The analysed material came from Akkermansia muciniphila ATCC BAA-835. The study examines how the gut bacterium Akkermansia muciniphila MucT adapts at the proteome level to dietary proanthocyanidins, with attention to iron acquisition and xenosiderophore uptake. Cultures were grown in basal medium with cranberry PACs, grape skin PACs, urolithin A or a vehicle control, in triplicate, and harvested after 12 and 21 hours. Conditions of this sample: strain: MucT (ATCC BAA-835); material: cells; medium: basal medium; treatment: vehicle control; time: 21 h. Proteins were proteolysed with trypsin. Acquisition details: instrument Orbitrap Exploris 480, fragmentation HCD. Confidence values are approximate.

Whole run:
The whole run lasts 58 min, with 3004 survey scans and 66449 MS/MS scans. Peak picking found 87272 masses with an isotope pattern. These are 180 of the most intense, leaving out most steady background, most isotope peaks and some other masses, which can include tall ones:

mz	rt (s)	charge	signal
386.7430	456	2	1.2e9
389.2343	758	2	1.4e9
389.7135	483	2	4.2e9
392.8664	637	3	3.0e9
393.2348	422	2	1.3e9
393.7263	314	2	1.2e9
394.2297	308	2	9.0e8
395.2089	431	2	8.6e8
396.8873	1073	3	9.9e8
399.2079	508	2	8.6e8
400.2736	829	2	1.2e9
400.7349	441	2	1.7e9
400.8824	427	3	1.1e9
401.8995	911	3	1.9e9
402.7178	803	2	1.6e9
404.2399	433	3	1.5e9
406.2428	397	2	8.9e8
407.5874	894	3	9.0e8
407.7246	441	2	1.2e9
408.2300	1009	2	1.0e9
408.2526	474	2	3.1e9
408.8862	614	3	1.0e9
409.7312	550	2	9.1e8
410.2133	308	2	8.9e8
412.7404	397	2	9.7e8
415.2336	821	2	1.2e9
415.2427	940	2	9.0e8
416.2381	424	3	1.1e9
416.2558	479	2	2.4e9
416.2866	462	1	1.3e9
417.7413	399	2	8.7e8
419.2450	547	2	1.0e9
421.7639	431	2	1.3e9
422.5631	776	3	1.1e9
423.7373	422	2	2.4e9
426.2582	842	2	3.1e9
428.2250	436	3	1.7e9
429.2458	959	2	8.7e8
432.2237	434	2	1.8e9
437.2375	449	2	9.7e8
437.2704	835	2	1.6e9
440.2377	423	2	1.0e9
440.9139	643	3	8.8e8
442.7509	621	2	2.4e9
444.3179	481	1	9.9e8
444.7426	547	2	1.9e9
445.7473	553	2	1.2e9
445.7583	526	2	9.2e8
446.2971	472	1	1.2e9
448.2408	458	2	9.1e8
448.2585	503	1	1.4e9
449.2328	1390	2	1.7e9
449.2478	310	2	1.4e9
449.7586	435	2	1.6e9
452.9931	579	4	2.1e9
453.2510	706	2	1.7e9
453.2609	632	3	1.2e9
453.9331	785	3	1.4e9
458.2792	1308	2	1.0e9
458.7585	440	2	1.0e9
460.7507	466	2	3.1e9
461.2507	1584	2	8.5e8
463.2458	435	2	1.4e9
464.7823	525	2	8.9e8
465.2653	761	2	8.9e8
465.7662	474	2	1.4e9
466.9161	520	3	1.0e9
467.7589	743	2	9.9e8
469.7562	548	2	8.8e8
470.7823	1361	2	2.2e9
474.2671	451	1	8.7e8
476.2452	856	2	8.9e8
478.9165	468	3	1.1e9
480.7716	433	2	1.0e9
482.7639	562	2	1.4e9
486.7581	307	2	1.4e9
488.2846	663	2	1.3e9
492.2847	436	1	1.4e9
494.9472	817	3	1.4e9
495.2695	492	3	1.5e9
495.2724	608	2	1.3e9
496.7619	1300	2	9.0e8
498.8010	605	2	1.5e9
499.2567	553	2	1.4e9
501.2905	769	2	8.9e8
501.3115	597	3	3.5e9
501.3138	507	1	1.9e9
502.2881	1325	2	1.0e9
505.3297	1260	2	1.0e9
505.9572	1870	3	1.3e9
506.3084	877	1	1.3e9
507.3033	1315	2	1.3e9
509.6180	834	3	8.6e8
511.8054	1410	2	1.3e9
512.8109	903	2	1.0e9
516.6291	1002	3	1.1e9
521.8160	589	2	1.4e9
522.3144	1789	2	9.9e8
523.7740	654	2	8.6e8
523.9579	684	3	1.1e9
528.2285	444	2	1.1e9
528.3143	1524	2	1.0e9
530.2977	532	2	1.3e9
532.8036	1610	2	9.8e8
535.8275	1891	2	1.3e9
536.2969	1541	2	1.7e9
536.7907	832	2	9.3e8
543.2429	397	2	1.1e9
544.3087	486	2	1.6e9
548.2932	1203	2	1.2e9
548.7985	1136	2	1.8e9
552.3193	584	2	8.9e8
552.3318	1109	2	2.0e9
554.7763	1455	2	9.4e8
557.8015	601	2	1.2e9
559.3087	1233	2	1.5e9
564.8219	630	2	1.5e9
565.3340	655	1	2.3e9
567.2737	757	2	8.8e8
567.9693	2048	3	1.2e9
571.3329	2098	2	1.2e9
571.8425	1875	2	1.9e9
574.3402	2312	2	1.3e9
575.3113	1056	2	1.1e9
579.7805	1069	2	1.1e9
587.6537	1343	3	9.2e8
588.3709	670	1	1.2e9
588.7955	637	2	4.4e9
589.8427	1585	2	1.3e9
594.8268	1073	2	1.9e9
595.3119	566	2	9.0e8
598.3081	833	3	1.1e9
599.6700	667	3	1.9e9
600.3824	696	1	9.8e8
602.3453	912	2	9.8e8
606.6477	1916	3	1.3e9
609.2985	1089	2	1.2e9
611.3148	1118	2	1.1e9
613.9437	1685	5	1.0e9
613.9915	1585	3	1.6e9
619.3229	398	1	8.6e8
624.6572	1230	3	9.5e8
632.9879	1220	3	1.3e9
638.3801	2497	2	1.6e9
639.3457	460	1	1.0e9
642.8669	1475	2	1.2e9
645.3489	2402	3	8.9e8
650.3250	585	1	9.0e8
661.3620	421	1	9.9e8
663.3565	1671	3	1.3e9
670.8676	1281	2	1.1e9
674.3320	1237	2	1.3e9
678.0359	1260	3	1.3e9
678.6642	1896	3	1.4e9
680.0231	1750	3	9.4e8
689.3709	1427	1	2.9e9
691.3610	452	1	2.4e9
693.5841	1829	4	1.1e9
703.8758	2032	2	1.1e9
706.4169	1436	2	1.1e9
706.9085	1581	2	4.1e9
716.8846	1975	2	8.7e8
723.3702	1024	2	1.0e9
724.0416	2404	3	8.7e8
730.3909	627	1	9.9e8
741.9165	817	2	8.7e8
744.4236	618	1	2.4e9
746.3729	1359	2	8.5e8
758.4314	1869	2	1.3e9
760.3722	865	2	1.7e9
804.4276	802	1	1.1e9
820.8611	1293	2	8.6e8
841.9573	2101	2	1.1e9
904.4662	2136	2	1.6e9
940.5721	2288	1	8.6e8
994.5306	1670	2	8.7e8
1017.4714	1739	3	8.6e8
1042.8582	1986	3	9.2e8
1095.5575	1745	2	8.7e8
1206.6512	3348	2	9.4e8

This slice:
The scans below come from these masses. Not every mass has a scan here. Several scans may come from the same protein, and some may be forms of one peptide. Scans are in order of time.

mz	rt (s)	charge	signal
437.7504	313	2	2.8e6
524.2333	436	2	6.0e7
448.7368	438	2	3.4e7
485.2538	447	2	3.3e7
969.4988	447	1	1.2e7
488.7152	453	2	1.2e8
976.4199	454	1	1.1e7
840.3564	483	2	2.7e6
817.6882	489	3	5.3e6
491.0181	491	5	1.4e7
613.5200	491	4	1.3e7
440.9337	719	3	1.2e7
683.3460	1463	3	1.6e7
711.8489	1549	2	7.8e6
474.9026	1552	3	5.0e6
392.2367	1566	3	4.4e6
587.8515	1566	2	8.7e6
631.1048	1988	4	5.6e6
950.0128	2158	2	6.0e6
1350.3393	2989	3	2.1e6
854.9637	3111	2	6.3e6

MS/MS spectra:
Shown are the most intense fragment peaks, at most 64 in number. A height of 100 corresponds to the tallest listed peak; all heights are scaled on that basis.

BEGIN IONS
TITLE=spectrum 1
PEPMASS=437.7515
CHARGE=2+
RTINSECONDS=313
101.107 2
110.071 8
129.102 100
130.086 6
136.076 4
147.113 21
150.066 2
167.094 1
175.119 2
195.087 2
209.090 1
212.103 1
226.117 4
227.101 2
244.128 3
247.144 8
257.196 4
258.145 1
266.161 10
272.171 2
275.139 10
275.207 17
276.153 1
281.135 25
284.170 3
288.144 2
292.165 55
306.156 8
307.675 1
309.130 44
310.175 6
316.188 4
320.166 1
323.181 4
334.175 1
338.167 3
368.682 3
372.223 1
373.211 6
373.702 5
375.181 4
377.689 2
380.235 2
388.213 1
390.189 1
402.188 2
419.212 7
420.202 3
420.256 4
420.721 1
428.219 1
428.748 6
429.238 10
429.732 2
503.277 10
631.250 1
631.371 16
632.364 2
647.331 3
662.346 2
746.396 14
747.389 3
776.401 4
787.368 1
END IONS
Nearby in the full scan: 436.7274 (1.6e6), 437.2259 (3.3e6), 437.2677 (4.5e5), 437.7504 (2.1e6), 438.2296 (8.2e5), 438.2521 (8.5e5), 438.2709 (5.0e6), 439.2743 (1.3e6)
Identified fragments: 175.119 -> y1, 272.171 -> y2, 375.181 -> y3, 503.277 -> y4, 631.371 -> y5, 316.188 -> y5++, 746.396 -> y6, 373.702 -> y6++, 244.128 -> b2, 372.223 -> b3, 307.675 -> y5-NH3++, 226.117 -> b2-H2O, 227.101 -> b2-NH3, 101.107 -> a1, 428.748 -> precursor-H2O++, 429.238 -> precursor-NH3++
Peptide: KDKKCPR - 99%

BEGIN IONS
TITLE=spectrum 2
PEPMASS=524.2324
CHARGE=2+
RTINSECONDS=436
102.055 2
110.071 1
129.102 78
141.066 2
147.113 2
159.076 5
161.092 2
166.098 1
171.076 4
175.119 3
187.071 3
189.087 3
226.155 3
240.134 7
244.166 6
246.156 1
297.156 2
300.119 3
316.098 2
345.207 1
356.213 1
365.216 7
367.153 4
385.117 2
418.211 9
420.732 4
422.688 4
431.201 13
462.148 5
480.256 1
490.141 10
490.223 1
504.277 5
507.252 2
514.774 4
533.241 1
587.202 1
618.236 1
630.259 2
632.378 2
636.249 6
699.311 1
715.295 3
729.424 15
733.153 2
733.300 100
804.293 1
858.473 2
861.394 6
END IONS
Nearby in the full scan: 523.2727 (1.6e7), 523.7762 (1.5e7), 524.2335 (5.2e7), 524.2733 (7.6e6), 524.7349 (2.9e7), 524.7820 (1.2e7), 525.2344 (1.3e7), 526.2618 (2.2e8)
Identified fragments: 147.113 -> y1, 244.166 -> y2, 418.211 -> y3, 533.241 -> y4, 636.249 -> y5, 733.300 -> y6, 367.153 -> y6++, 861.394 -> y7, 431.201 -> y7++, 187.071 -> b2, 630.259 -> b6, 804.293 -> b7, 129.102 -> y1-H2O, 226.155 -> y2-H2O, 618.236 -> y5-H2O, 715.295 -> y6-H2O, 422.688 -> y7-NH3++, 297.156 -> b3-H2O, 159.076 -> a2, 316.098 -> int. PCD, 490.141 -> int. PCDC[Propionamide], 102.055 -> immonium E
Peptide: GEKPCDC[Propionamide]PK - 90%

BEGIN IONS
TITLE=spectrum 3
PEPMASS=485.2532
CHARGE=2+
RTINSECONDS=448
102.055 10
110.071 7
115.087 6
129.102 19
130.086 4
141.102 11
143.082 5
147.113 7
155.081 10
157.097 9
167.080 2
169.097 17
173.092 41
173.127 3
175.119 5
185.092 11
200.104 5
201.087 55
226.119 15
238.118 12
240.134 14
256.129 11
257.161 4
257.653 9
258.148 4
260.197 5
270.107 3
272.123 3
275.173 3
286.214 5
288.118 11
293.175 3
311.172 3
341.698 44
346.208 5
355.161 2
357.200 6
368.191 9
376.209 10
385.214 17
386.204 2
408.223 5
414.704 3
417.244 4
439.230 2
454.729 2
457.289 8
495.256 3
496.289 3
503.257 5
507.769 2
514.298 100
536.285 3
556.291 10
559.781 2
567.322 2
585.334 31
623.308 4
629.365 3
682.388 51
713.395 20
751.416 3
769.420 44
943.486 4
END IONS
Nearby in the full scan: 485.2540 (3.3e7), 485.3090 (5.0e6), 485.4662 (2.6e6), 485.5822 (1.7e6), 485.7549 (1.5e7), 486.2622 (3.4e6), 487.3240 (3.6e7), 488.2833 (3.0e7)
Identified fragments: 147.113 -> y1, 275.173 -> y2, 346.208 -> y3, 417.244 -> y4, 514.298 -> y5, 257.653 -> y5++, 585.334 -> y6, 682.388 -> y7, 341.698 -> y7++, 769.420 -> y8, 385.214 -> y8++, 201.087 -> b2, 288.118 -> b3, 129.102 -> y1-H2O, 130.086 -> y1-NH3, 257.161 -> y2-H2O, 258.148 -> y2-NH3, 751.416 -> y8-H2O, 376.209 -> y8-H2O++, 270.107 -> b3-H2O, 173.092 -> a2, 115.087 -> int. AA-CO, 141.102 -> int. PA-CO, 143.082 -> int. AA, 157.097 -> int. SP-CO, 167.080 -> int. SP-H2O, 169.097 -> int. PA, 185.092 -> int. SP, 200.104 -> int. AQ, 238.118 -> int. SPA-H2O, 240.134 -> int. APA, 256.129 -> int. SPA, 311.172 -> int. APAA, 368.191 -> int. PAAQ, 408.223 -> int. PAPAA, 536.285 -> int. PAPAAQ, 102.055 -> immonium E
Peptide: AESPAPAAQK - 99%

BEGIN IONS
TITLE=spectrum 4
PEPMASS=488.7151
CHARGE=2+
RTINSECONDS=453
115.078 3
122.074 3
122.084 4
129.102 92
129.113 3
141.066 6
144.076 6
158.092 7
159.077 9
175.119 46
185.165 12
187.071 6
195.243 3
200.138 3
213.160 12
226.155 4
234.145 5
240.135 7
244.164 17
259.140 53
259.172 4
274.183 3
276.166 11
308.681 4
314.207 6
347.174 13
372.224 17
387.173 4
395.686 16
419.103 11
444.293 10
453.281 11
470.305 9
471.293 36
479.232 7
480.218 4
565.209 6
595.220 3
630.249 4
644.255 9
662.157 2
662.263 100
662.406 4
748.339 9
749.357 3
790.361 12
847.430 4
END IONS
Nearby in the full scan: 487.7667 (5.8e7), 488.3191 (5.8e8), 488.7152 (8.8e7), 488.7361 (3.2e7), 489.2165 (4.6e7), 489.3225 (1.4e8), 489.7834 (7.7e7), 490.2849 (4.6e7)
Relative to scan 2, the neutral mass is about 71.03 Da lighter. The peaks in common include that scan's b2, b6 and y2. Moved by the same mass, divided by the ion's charge: that scan's y3 to 347.174, y5 to 565.209, y6 to 662.263, y7 to 790.361, y7++ to 395.686.
Identified fragments: 244.164 -> y2, 347.174 -> y3, 565.209 -> y5, 662.263 -> y6, 790.361 -> y7, 395.686 -> y7++, 187.071 -> b2, 630.249 -> b6, 129.102 -> y1-H2O, 226.155 -> y2-H2O, 644.255 -> y6-H2O, 387.173 -> y7-NH3++, 159.077 -> a2, 419.103 -> int. PCDC
Peptide: GEKPCDCPK - 99%

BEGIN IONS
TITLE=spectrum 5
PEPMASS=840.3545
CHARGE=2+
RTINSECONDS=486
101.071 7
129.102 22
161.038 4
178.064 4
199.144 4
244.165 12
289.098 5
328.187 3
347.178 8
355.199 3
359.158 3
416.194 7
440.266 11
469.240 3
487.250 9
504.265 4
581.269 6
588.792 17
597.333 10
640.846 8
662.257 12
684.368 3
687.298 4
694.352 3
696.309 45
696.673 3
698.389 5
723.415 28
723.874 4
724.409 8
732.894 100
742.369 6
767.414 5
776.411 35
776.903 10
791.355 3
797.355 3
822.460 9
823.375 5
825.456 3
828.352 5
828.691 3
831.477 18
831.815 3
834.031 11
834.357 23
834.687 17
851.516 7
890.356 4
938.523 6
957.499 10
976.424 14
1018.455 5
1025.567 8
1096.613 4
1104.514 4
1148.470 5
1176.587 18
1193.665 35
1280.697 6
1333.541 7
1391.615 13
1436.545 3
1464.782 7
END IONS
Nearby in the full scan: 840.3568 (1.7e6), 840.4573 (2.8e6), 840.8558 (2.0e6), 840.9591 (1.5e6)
Relative to scan 4, the neutral mass is about 703.28 Da heavier. Shared peaks include scan 4's y2, y3 and y6. Moved by the same mass: that scan's b2 to 890.356 (b9 here), b6 to 1333.541 (b13 here).
Identified fragments: 244.165 -> y2, 347.178 -> y3, 662.257 -> y6, 976.424 -> y9, 1104.514 -> y10, 1391.615 -> y13, 696.309 -> y13++, 161.038 -> b2, 289.098 -> b3, 890.356 -> b9, 1018.455 -> b10, 1333.541 -> b13, 1436.545 -> b14, 129.102 -> y1-H2O, 687.298 -> y13-H2O++, 355.199 -> int. EKP, 416.194 -> int. PCSK, 101.071 -> immonium Q
Peptide: CGQPCSKGEKPCDCPK - 99%
Looks chimeric with: KSPSSPASSKPVSPPAR (2+), giving 440.266 -> y4, 487.250 -> b5, 723.415 -> y7, 742.369 -> b8, 851.516 -> y8, 957.499 -> b10, 1096.613 -> y11, 1193.665 -> y12, 1280.697 -> y13, 1464.782 -> y15

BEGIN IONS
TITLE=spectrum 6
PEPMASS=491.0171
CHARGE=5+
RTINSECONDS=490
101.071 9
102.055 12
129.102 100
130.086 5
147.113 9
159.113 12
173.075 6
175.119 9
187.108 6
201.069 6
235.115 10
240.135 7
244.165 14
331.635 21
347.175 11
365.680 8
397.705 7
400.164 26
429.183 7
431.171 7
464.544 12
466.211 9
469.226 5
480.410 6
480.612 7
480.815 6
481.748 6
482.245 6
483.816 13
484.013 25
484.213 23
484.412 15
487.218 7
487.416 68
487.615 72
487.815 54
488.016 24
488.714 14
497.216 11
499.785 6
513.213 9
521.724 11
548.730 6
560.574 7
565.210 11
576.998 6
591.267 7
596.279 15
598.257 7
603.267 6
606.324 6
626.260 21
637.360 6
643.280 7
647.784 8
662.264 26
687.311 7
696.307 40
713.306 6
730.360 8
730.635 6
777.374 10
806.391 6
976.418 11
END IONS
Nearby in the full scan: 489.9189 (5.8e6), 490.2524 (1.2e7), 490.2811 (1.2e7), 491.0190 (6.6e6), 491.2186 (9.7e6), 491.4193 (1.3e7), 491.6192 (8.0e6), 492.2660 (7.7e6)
Against scan 5, the neutral mass is about 771.35 Da heavier. The peaks in common include scan 5's y2, y3, y6, y9 and y13++.
Identified fragments: 147.113 -> y1, 244.165 -> y2, 347.175 -> y3, 565.210 -> y5, 662.264 -> y6, 331.635 -> y6++, 976.418 -> y9, 488.714 -> y9++, 596.279 -> y11++, 647.784 -> y12++, 696.307 -> y13++, 464.544 -> y13+++, 560.574 -> y16+++, 603.267 -> y17+++, 129.102 -> y1-H2O, 130.086 -> y1-NH3, 687.311 -> y13-H2O++, 400.164 -> b4-H2O, 497.216 -> b5-H2O, 626.260 -> b6-H2O, 429.183 -> b8-H2O++, 521.724 -> b10-H2O++, 102.055 -> a1, 487.416 -> precursor-H2O^5, 487.615 -> precursor-NH3^5, 173.075 -> int. CP-CO, 201.069 -> int. CP, 101.071 -> immonium Q, 487.815 -> precursor-NH3^5 M+1, 488.016 -> precursor-NH3^5 M+2
Peptide: EGKCPEKCGQPCSKGEKPCDCPK - 99%

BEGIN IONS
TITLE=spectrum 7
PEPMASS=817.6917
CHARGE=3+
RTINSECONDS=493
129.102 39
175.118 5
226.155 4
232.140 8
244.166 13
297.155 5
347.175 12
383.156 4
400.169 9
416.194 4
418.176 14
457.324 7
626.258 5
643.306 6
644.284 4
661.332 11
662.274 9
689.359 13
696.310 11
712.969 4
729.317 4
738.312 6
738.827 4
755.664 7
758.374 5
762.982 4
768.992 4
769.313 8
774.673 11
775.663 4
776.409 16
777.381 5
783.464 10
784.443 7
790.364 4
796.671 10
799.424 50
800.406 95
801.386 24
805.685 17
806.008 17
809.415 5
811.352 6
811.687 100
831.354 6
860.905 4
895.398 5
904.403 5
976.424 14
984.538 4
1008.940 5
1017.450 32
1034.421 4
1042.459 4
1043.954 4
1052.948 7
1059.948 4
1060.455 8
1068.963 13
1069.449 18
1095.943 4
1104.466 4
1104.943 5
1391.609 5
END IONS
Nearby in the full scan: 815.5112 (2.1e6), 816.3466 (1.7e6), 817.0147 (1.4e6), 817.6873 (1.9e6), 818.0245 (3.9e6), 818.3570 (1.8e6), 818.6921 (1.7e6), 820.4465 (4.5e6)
Same neutral mass as scan 6, in a different charge state and at about the same time. Recurring here: scan 6's y2, y3, y6, y9 and y13++.
Identified fragments: 244.166 -> y2, 347.175 -> y3, 662.274 -> y6, 790.364 -> y7, 976.424 -> y9, 1391.609 -> y13, 696.310 -> y13++, 904.403 -> y17++, 1017.450 -> y19++, 1068.963 -> y20++, 712.969 -> y20+++, 774.673 -> y22+++, 418.176 -> b4, 1060.455 -> b10, 831.354 -> b16++, 895.398 -> b17++, 1052.948 -> b20++, 1104.466 -> b21++, 129.102 -> y1-H2O, 226.155 -> y2-H2O, 1008.940 -> y19-NH3++, 1059.948 -> y20-H2O++, 297.155 -> b3-H2O, 400.169 -> b4-H2O, 626.258 -> b6-H2O, 1042.459 -> b10-H2O, 729.317 -> b14-H2O++, 1043.954 -> b20-H2O++, 1095.943 -> b21-NH3++, 811.687 -> precursor-H2O+++, 416.194 -> int. PCSK
Peptide: EGKCPEKCGQPCSKGEKPCDCPK - 90%

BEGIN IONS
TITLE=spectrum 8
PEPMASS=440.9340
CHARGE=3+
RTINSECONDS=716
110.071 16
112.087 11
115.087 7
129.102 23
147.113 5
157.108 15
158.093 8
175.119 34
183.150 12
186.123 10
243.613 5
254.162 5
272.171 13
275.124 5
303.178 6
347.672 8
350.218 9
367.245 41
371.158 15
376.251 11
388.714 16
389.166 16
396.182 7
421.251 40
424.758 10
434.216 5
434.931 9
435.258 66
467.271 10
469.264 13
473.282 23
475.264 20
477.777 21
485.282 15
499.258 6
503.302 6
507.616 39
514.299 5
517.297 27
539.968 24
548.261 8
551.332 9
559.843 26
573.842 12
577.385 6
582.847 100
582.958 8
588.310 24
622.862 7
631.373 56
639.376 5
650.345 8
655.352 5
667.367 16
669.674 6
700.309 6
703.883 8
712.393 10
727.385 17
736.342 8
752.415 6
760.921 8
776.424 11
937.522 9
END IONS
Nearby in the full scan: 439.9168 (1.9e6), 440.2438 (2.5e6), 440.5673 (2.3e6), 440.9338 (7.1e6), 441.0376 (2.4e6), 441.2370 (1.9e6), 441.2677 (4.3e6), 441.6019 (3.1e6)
Identified fragments: 175.119 -> y1, 473.282 -> y4, 588.310 -> y5, 477.777 -> y8++, 582.847 -> y10++, 254.162 -> b2, 367.245 -> b3, 577.385 -> b5, 424.758 -> b7++, 517.297 -> b9++, 573.842 -> b10++, 157.108 -> y1-H2O, 158.093 -> y1-NH3, 727.385 -> y6-NH3, 937.522 -> y8-NH3, 469.264 -> y8-NH3++, 350.218 -> b3-NH3, 434.931 -> precursor-H2O+++, 435.258 -> precursor-NH3+++, 112.087 -> immonium R-NH3
Peptide: RPIPIRDGQIR - 99%
Looks chimeric with: RGAVTVSTNMAGR (3+), giving 303.178 -> y3, 434.216 -> y4, 485.282 -> b5, 548.261 -> y5, 736.342 -> y7

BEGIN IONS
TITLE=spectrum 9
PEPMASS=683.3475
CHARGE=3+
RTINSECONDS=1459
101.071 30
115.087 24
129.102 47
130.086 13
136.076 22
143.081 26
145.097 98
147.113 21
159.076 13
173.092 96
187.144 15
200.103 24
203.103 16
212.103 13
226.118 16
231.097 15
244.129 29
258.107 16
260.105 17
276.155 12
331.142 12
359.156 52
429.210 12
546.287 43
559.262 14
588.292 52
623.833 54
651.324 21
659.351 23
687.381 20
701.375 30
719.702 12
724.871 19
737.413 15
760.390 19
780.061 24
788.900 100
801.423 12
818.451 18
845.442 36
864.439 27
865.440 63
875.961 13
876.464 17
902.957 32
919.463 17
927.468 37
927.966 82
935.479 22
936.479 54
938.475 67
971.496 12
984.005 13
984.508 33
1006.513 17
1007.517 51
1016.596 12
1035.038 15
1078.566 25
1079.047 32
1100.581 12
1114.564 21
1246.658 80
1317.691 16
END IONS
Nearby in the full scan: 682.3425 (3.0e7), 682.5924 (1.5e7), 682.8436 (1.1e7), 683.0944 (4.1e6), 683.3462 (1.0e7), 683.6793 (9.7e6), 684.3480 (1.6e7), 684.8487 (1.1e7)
Identified fragments: 147.113 -> y1, 276.155 -> y2, 687.381 -> y5, 801.423 -> y6, 1246.658 -> y10, 623.833 -> y10++, 1317.691 -> y11, 659.351 -> y11++, 724.871 -> y12++, 760.390 -> y13++, 788.900 -> y14++, 845.442 -> y15++, 902.957 -> y16++, 938.475 -> y17++, 173.092 -> b2, 244.129 -> b3, 359.156 -> b4, 129.102 -> y1-H2O, 130.086 -> y1-NH3, 226.118 -> b3-H2O, 145.097 -> a2, 115.087 -> int. AA-CO, 143.081 -> int. AA, 212.103 -> int. NP, 258.107 -> int. AAD, 260.105 -> int. GAM, 331.142 -> int. GAMA, 136.076 -> immonium Y
Peptide: TAADIGAMAPGYKNPWKEK - 99%

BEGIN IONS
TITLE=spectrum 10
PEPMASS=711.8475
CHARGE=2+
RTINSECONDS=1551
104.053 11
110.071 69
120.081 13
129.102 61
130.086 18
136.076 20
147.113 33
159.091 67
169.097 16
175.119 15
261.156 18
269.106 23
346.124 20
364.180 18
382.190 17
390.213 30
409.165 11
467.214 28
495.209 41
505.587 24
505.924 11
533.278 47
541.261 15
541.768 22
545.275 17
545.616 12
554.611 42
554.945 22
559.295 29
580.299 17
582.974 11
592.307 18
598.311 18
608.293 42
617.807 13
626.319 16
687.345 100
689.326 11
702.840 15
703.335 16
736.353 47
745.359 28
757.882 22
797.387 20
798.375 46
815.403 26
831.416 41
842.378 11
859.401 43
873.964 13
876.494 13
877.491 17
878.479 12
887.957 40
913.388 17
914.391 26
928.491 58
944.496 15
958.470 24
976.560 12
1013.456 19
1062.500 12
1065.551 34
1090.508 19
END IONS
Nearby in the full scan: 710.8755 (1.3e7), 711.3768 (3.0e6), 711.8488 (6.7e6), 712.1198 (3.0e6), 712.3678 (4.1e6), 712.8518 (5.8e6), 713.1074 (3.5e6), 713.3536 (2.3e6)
Identified fragments: 147.113 -> y1, 390.213 -> y3, 687.345 -> y6, 815.403 -> y7, 928.491 -> y8, 1065.551 -> y9, 533.278 -> y9++, 626.319 -> y10++, 495.209 -> b4, 608.293 -> b5, 736.353 -> b6, 1090.508 -> b10, 129.102 -> y1-H2O, 130.086 -> y1-NH3, 797.387 -> y7-H2O, 798.375 -> y7-NH3, 617.807 -> y10-NH3++, 467.214 -> a4, 580.299 -> a5, 702.840 -> precursor-H2O++, 703.335 -> precursor-NH3++, 169.097 -> int. PA, 110.071 -> immonium H, 159.091 -> immonium W
Peptide: GNWHLQPAEGWK - 99%
Looks chimeric with: HMLPELKREHGADFIIVNGENAAAGR (4+), giving 175.119 -> y1, 269.106 -> b2, 382.190 -> b3, 559.295 -> y6, 745.359 -> y8, 859.401 -> y9, 958.470 -> y10

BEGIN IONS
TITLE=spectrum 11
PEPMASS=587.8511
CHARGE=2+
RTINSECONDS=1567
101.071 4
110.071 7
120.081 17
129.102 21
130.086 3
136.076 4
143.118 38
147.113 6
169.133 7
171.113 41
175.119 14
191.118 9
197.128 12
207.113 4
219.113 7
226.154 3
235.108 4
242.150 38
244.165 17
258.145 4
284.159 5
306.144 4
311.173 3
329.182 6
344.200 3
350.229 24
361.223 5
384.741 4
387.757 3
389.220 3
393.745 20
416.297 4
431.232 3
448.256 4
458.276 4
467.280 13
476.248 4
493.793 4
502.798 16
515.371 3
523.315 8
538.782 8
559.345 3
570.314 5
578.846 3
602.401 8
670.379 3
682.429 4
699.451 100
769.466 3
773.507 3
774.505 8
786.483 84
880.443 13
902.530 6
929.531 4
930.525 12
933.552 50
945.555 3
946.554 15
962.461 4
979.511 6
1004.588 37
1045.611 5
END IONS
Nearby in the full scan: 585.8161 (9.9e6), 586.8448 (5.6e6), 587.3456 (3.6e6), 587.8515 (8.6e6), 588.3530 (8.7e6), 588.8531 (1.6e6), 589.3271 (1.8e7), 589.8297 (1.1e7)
Identified fragments: 175.119 -> y1, 416.297 -> y3, 515.371 -> y4, 602.401 -> y5, 699.451 -> y6, 350.229 -> y6++, 786.483 -> y7, 393.745 -> y7++, 933.552 -> y8, 467.280 -> y8++, 1004.588 -> y9, 502.798 -> y9++, 559.345 -> y10++, 171.113 -> b2, 242.150 -> b3, 389.220 -> b4, 476.248 -> b5, 682.429 -> y6-NH3, 384.741 -> y7-H2O++, 458.276 -> y8-H2O++, 493.793 -> y9-H2O++, 143.118 -> a2, 361.223 -> a4, 448.256 -> a5, 578.846 -> precursor-H2O++, 191.118 -> int. AF-CO, 207.113 -> int. FS-CO, 219.113 -> int. AF, 235.108 -> int. FS, 284.159 -> int. PSV, 306.144 -> int. AFS, 120.081 -> immonium F
Peptide: GLAFSPSVLKR - 99%

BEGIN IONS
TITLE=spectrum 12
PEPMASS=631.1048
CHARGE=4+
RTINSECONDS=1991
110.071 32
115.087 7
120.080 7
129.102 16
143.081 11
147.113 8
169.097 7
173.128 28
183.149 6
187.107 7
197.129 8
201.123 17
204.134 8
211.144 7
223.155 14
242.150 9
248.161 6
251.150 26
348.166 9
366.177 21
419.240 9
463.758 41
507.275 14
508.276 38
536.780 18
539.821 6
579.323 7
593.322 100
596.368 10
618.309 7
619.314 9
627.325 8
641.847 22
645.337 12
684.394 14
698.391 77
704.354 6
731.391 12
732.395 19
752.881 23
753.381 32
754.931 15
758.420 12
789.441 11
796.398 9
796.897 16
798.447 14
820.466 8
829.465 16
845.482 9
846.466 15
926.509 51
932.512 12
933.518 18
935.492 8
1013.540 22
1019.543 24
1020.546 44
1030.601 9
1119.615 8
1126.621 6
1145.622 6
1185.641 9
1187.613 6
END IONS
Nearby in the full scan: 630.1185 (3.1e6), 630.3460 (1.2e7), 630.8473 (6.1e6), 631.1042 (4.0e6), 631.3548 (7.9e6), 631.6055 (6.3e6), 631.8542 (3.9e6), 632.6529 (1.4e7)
Identified fragments: 147.113 -> y1, 248.161 -> y2, 508.276 -> y4, 645.337 -> y5, 758.420 -> y6, 926.509 -> y8, 463.758 -> y8++, 1013.540 -> y9, 507.275 -> y9++, 1126.621 -> y10, 251.150 -> b2, 366.177 -> b3, 789.441 -> b7, 536.780 -> b10++, 1185.641 -> b11, 593.322 -> b11++, 641.847 -> b12++, 698.391 -> b13++, 754.931 -> b14++, 798.447 -> b15++, 129.102 -> y1-H2O, 627.325 -> y5-H2O, 348.166 -> b3-H2O, 223.155 -> a2, 169.097 -> int. PA, 173.128 -> int. LS-CO, 183.149 -> int. PL-CO, 201.123 -> int. LS, 211.144 -> int. PL, 419.240 -> int. PALH, 110.071 -> immonium H
Peptide: HLDPLGRPDALPLLSPALHPYTK - 99%

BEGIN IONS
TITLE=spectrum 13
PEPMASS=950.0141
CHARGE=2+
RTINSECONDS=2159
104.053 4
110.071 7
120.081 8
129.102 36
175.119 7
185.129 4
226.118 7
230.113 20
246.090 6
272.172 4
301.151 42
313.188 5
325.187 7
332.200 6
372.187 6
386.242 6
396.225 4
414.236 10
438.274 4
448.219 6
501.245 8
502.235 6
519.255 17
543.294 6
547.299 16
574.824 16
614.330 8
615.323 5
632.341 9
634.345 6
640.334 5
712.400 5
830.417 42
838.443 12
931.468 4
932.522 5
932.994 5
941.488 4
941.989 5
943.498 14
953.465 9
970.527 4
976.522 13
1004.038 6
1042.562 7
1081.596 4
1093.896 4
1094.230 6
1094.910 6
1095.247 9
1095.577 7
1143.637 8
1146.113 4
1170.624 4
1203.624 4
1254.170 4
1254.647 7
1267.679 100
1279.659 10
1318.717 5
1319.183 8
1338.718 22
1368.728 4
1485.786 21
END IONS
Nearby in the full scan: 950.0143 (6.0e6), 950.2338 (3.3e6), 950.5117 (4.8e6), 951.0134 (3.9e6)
Identified fragments: 175.119 -> y1, 272.172 -> y2, 547.299 -> y4, 830.417 -> y7, 943.498 -> y8, 1042.562 -> y9, 1170.624 -> y10, 1267.679 -> y11, 634.345 -> y11++, 1338.718 -> y12, 1485.786 -> y13, 230.113 -> b2, 301.151 -> b3, 414.236 -> b4, 632.341 -> b6, 396.225 -> b4-H2O, 543.294 -> b5-H2O, 614.330 -> b6-H2O, 386.242 -> a4, 185.129 -> int. AI, 226.118 -> int. PQ, 313.188 -> int. QAI, 325.187 -> int. PQV, 332.200 -> int. AIF, 438.274 -> int. PQVI, 120.081 -> immonium F
Peptide: TQAIFAPQVIPADQFPR - 99%

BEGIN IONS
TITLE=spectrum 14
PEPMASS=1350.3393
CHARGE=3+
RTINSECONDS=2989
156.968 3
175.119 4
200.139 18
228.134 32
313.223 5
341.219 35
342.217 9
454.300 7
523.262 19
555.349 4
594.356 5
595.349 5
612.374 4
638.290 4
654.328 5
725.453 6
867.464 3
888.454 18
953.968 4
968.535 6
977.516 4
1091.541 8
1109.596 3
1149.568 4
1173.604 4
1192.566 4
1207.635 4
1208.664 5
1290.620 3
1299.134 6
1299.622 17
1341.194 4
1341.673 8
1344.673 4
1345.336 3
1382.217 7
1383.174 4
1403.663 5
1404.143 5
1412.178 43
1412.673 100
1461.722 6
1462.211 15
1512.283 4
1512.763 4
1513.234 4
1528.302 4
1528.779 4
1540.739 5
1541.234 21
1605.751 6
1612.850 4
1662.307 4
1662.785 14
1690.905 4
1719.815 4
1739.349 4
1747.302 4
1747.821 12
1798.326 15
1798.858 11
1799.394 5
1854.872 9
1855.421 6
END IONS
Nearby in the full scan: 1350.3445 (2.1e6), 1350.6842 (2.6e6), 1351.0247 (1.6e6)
Identified fragments: 175.119 -> y1, 523.262 -> y4, 638.290 -> y5, 654.328 -> y11++, 888.454 -> y15++, 953.968 -> y16++, 1091.541 -> y18++, 1192.566 -> y20++, 1299.134 -> y23++, 1412.178 -> y25++, 1461.722 -> y26++, 1540.739 -> y28++, 1662.307 -> y30++, 1747.302 -> y32++, 228.134 -> b2, 341.219 -> b3, 454.300 -> b4, 555.349 -> b5, 612.374 -> b6, 725.453 -> b7, 968.535 -> b9, 1290.620 -> y11-NH3, 1403.663 -> y25-NH3++, 594.356 -> b6-H2O, 595.349 -> b6-NH3, 1109.596 -> b11-NH3, 1208.664 -> b12-NH3, 200.139 -> a2, 313.223 -> a3, 1412.673 -> y25++ M+1, 1541.234 -> y28++ M+1
Peptide: NLILTGLNEGTVPEGGVSDQFMPEELRETLGIDSFNR at M+1 - 90%

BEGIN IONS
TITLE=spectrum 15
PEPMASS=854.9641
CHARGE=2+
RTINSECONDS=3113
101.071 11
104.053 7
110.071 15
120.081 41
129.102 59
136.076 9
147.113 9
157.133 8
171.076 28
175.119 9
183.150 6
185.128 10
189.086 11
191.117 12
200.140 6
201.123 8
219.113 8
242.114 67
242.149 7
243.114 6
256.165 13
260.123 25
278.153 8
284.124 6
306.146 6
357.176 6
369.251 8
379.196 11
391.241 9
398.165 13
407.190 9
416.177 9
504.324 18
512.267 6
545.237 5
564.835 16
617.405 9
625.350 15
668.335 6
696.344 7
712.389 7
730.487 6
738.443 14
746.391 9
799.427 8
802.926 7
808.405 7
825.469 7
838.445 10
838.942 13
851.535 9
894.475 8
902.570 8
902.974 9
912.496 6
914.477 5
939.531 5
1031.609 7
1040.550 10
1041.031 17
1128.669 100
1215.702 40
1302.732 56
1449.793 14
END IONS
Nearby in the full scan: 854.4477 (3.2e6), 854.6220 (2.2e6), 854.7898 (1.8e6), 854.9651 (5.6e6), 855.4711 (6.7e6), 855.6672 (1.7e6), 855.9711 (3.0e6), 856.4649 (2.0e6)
Identified fragments: 147.113 -> y1, 278.153 -> y2, 391.241 -> y3, 504.324 -> y4, 617.405 -> y5, 730.487 -> y6, 902.570 -> y8, 1031.609 -> y9, 1128.669 -> y10, 564.835 -> y10++, 1215.702 -> y11, 1302.732 -> y12, 1449.793 -> y13, 189.086 -> b2, 260.123 -> b3, 407.190 -> b4, 129.102 -> y1-H2O, 802.926 -> y15-NH3++, 171.076 -> b2-H2O, 242.114 -> b3-H2O, 379.196 -> a4, 157.133 -> int. AL-CO, 185.128 -> int. AL, 191.117 -> int. AF-CO, 219.113 -> int. AF, 306.146 -> int. AFS, 512.267 -> int. PETAL, 625.350 -> int. PETALL, 104.053 -> immonium M, 120.081 -> immonium F
Peptide: STAFSSPETALLLLMK - 99%

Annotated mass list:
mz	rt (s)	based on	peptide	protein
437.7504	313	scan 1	KDKKCPR	Metallothionein (B2URQ0)
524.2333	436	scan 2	GEKPCDC[Propionamide]PK	Metallothionein (B2URQ0)
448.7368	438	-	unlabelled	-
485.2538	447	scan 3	AESPAPAAQK	Metallothionein (B2URQ0)
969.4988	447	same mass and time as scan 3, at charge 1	AESPAPAAQK	Metallothionein (B2URQ0)
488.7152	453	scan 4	GEKPCDCPK	Metallothionein (B2URQ0)
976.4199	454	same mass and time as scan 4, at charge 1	GEKPCDCPK	Metallothionein (B2URQ0)
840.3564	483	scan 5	CGQPCSKGEKPCDCPK	Metallothionein (B2URQ0)
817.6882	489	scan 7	EGKCPEKCGQPCSKGEKPCDCPK	Metallothionein (B2URQ0)
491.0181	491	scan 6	EGKCPEKCGQPCSKGEKPCDCPK	Metallothionein (B2URQ0)
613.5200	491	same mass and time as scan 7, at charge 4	EGKCPEKCGQPCSKGEKPCDCPK	Metallothionein (B2URQ0)
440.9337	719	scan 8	RPIPIRDGQIR	ATP-dependent nuclease subunit B-like protein (B2ULJ6)
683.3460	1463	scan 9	TAADIGAMAPGYKNPWKEK	ATP-dependent nuclease subunit B-like protein (B2ULJ6)
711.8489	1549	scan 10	GNWHLQPAEGWK	ATP-dependent nuclease subunit B-like protein (B2ULJ6)
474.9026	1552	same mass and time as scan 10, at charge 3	GNWHLQPAEGWK	ATP-dependent nuclease subunit B-like protein (B2ULJ6)
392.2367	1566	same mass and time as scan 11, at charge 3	GLAFSPSVLKR	ATP-dependent nuclease subunit B-like protein (B2ULJ6)
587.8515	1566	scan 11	GLAFSPSVLKR	ATP-dependent nuclease subunit B-like protein (B2ULJ6)
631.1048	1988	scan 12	HLDPLGRPDALPLLSPALHPYTK	ATP-dependent nuclease subunit B-like protein (B2ULJ6)
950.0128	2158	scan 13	TQAIFAPQVIPADQFPR	ATP-dependent nuclease subunit B-like protein (B2ULJ6)
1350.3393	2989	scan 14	NLILTGLNEGTVPEGGVSDQFMPEELRETLGIDSFNR at M+1	-
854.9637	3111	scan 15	STAFSSPETALLLLMK	ATP-dependent nuclease subunit B-like protein (B2ULJ6)

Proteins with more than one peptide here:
- Scans 1, 2, 3, 4, 5, 6 and 7: 5 peptides of Metallothionein (Amuc_1311, B2URQ0). These scans cover residues 27-36, 40-46 and 51-73 of its 80 residues.
- Scans 8, 9, 10, 11, 12, 13 and 15: 7 peptides of ATP-dependent nuclease subunit B-like protein (Amuc_1562, B2ULJ6). These scans cover residues 53-69, 246-256, 450-465, 606-647 and 808-830 of its 957 residues.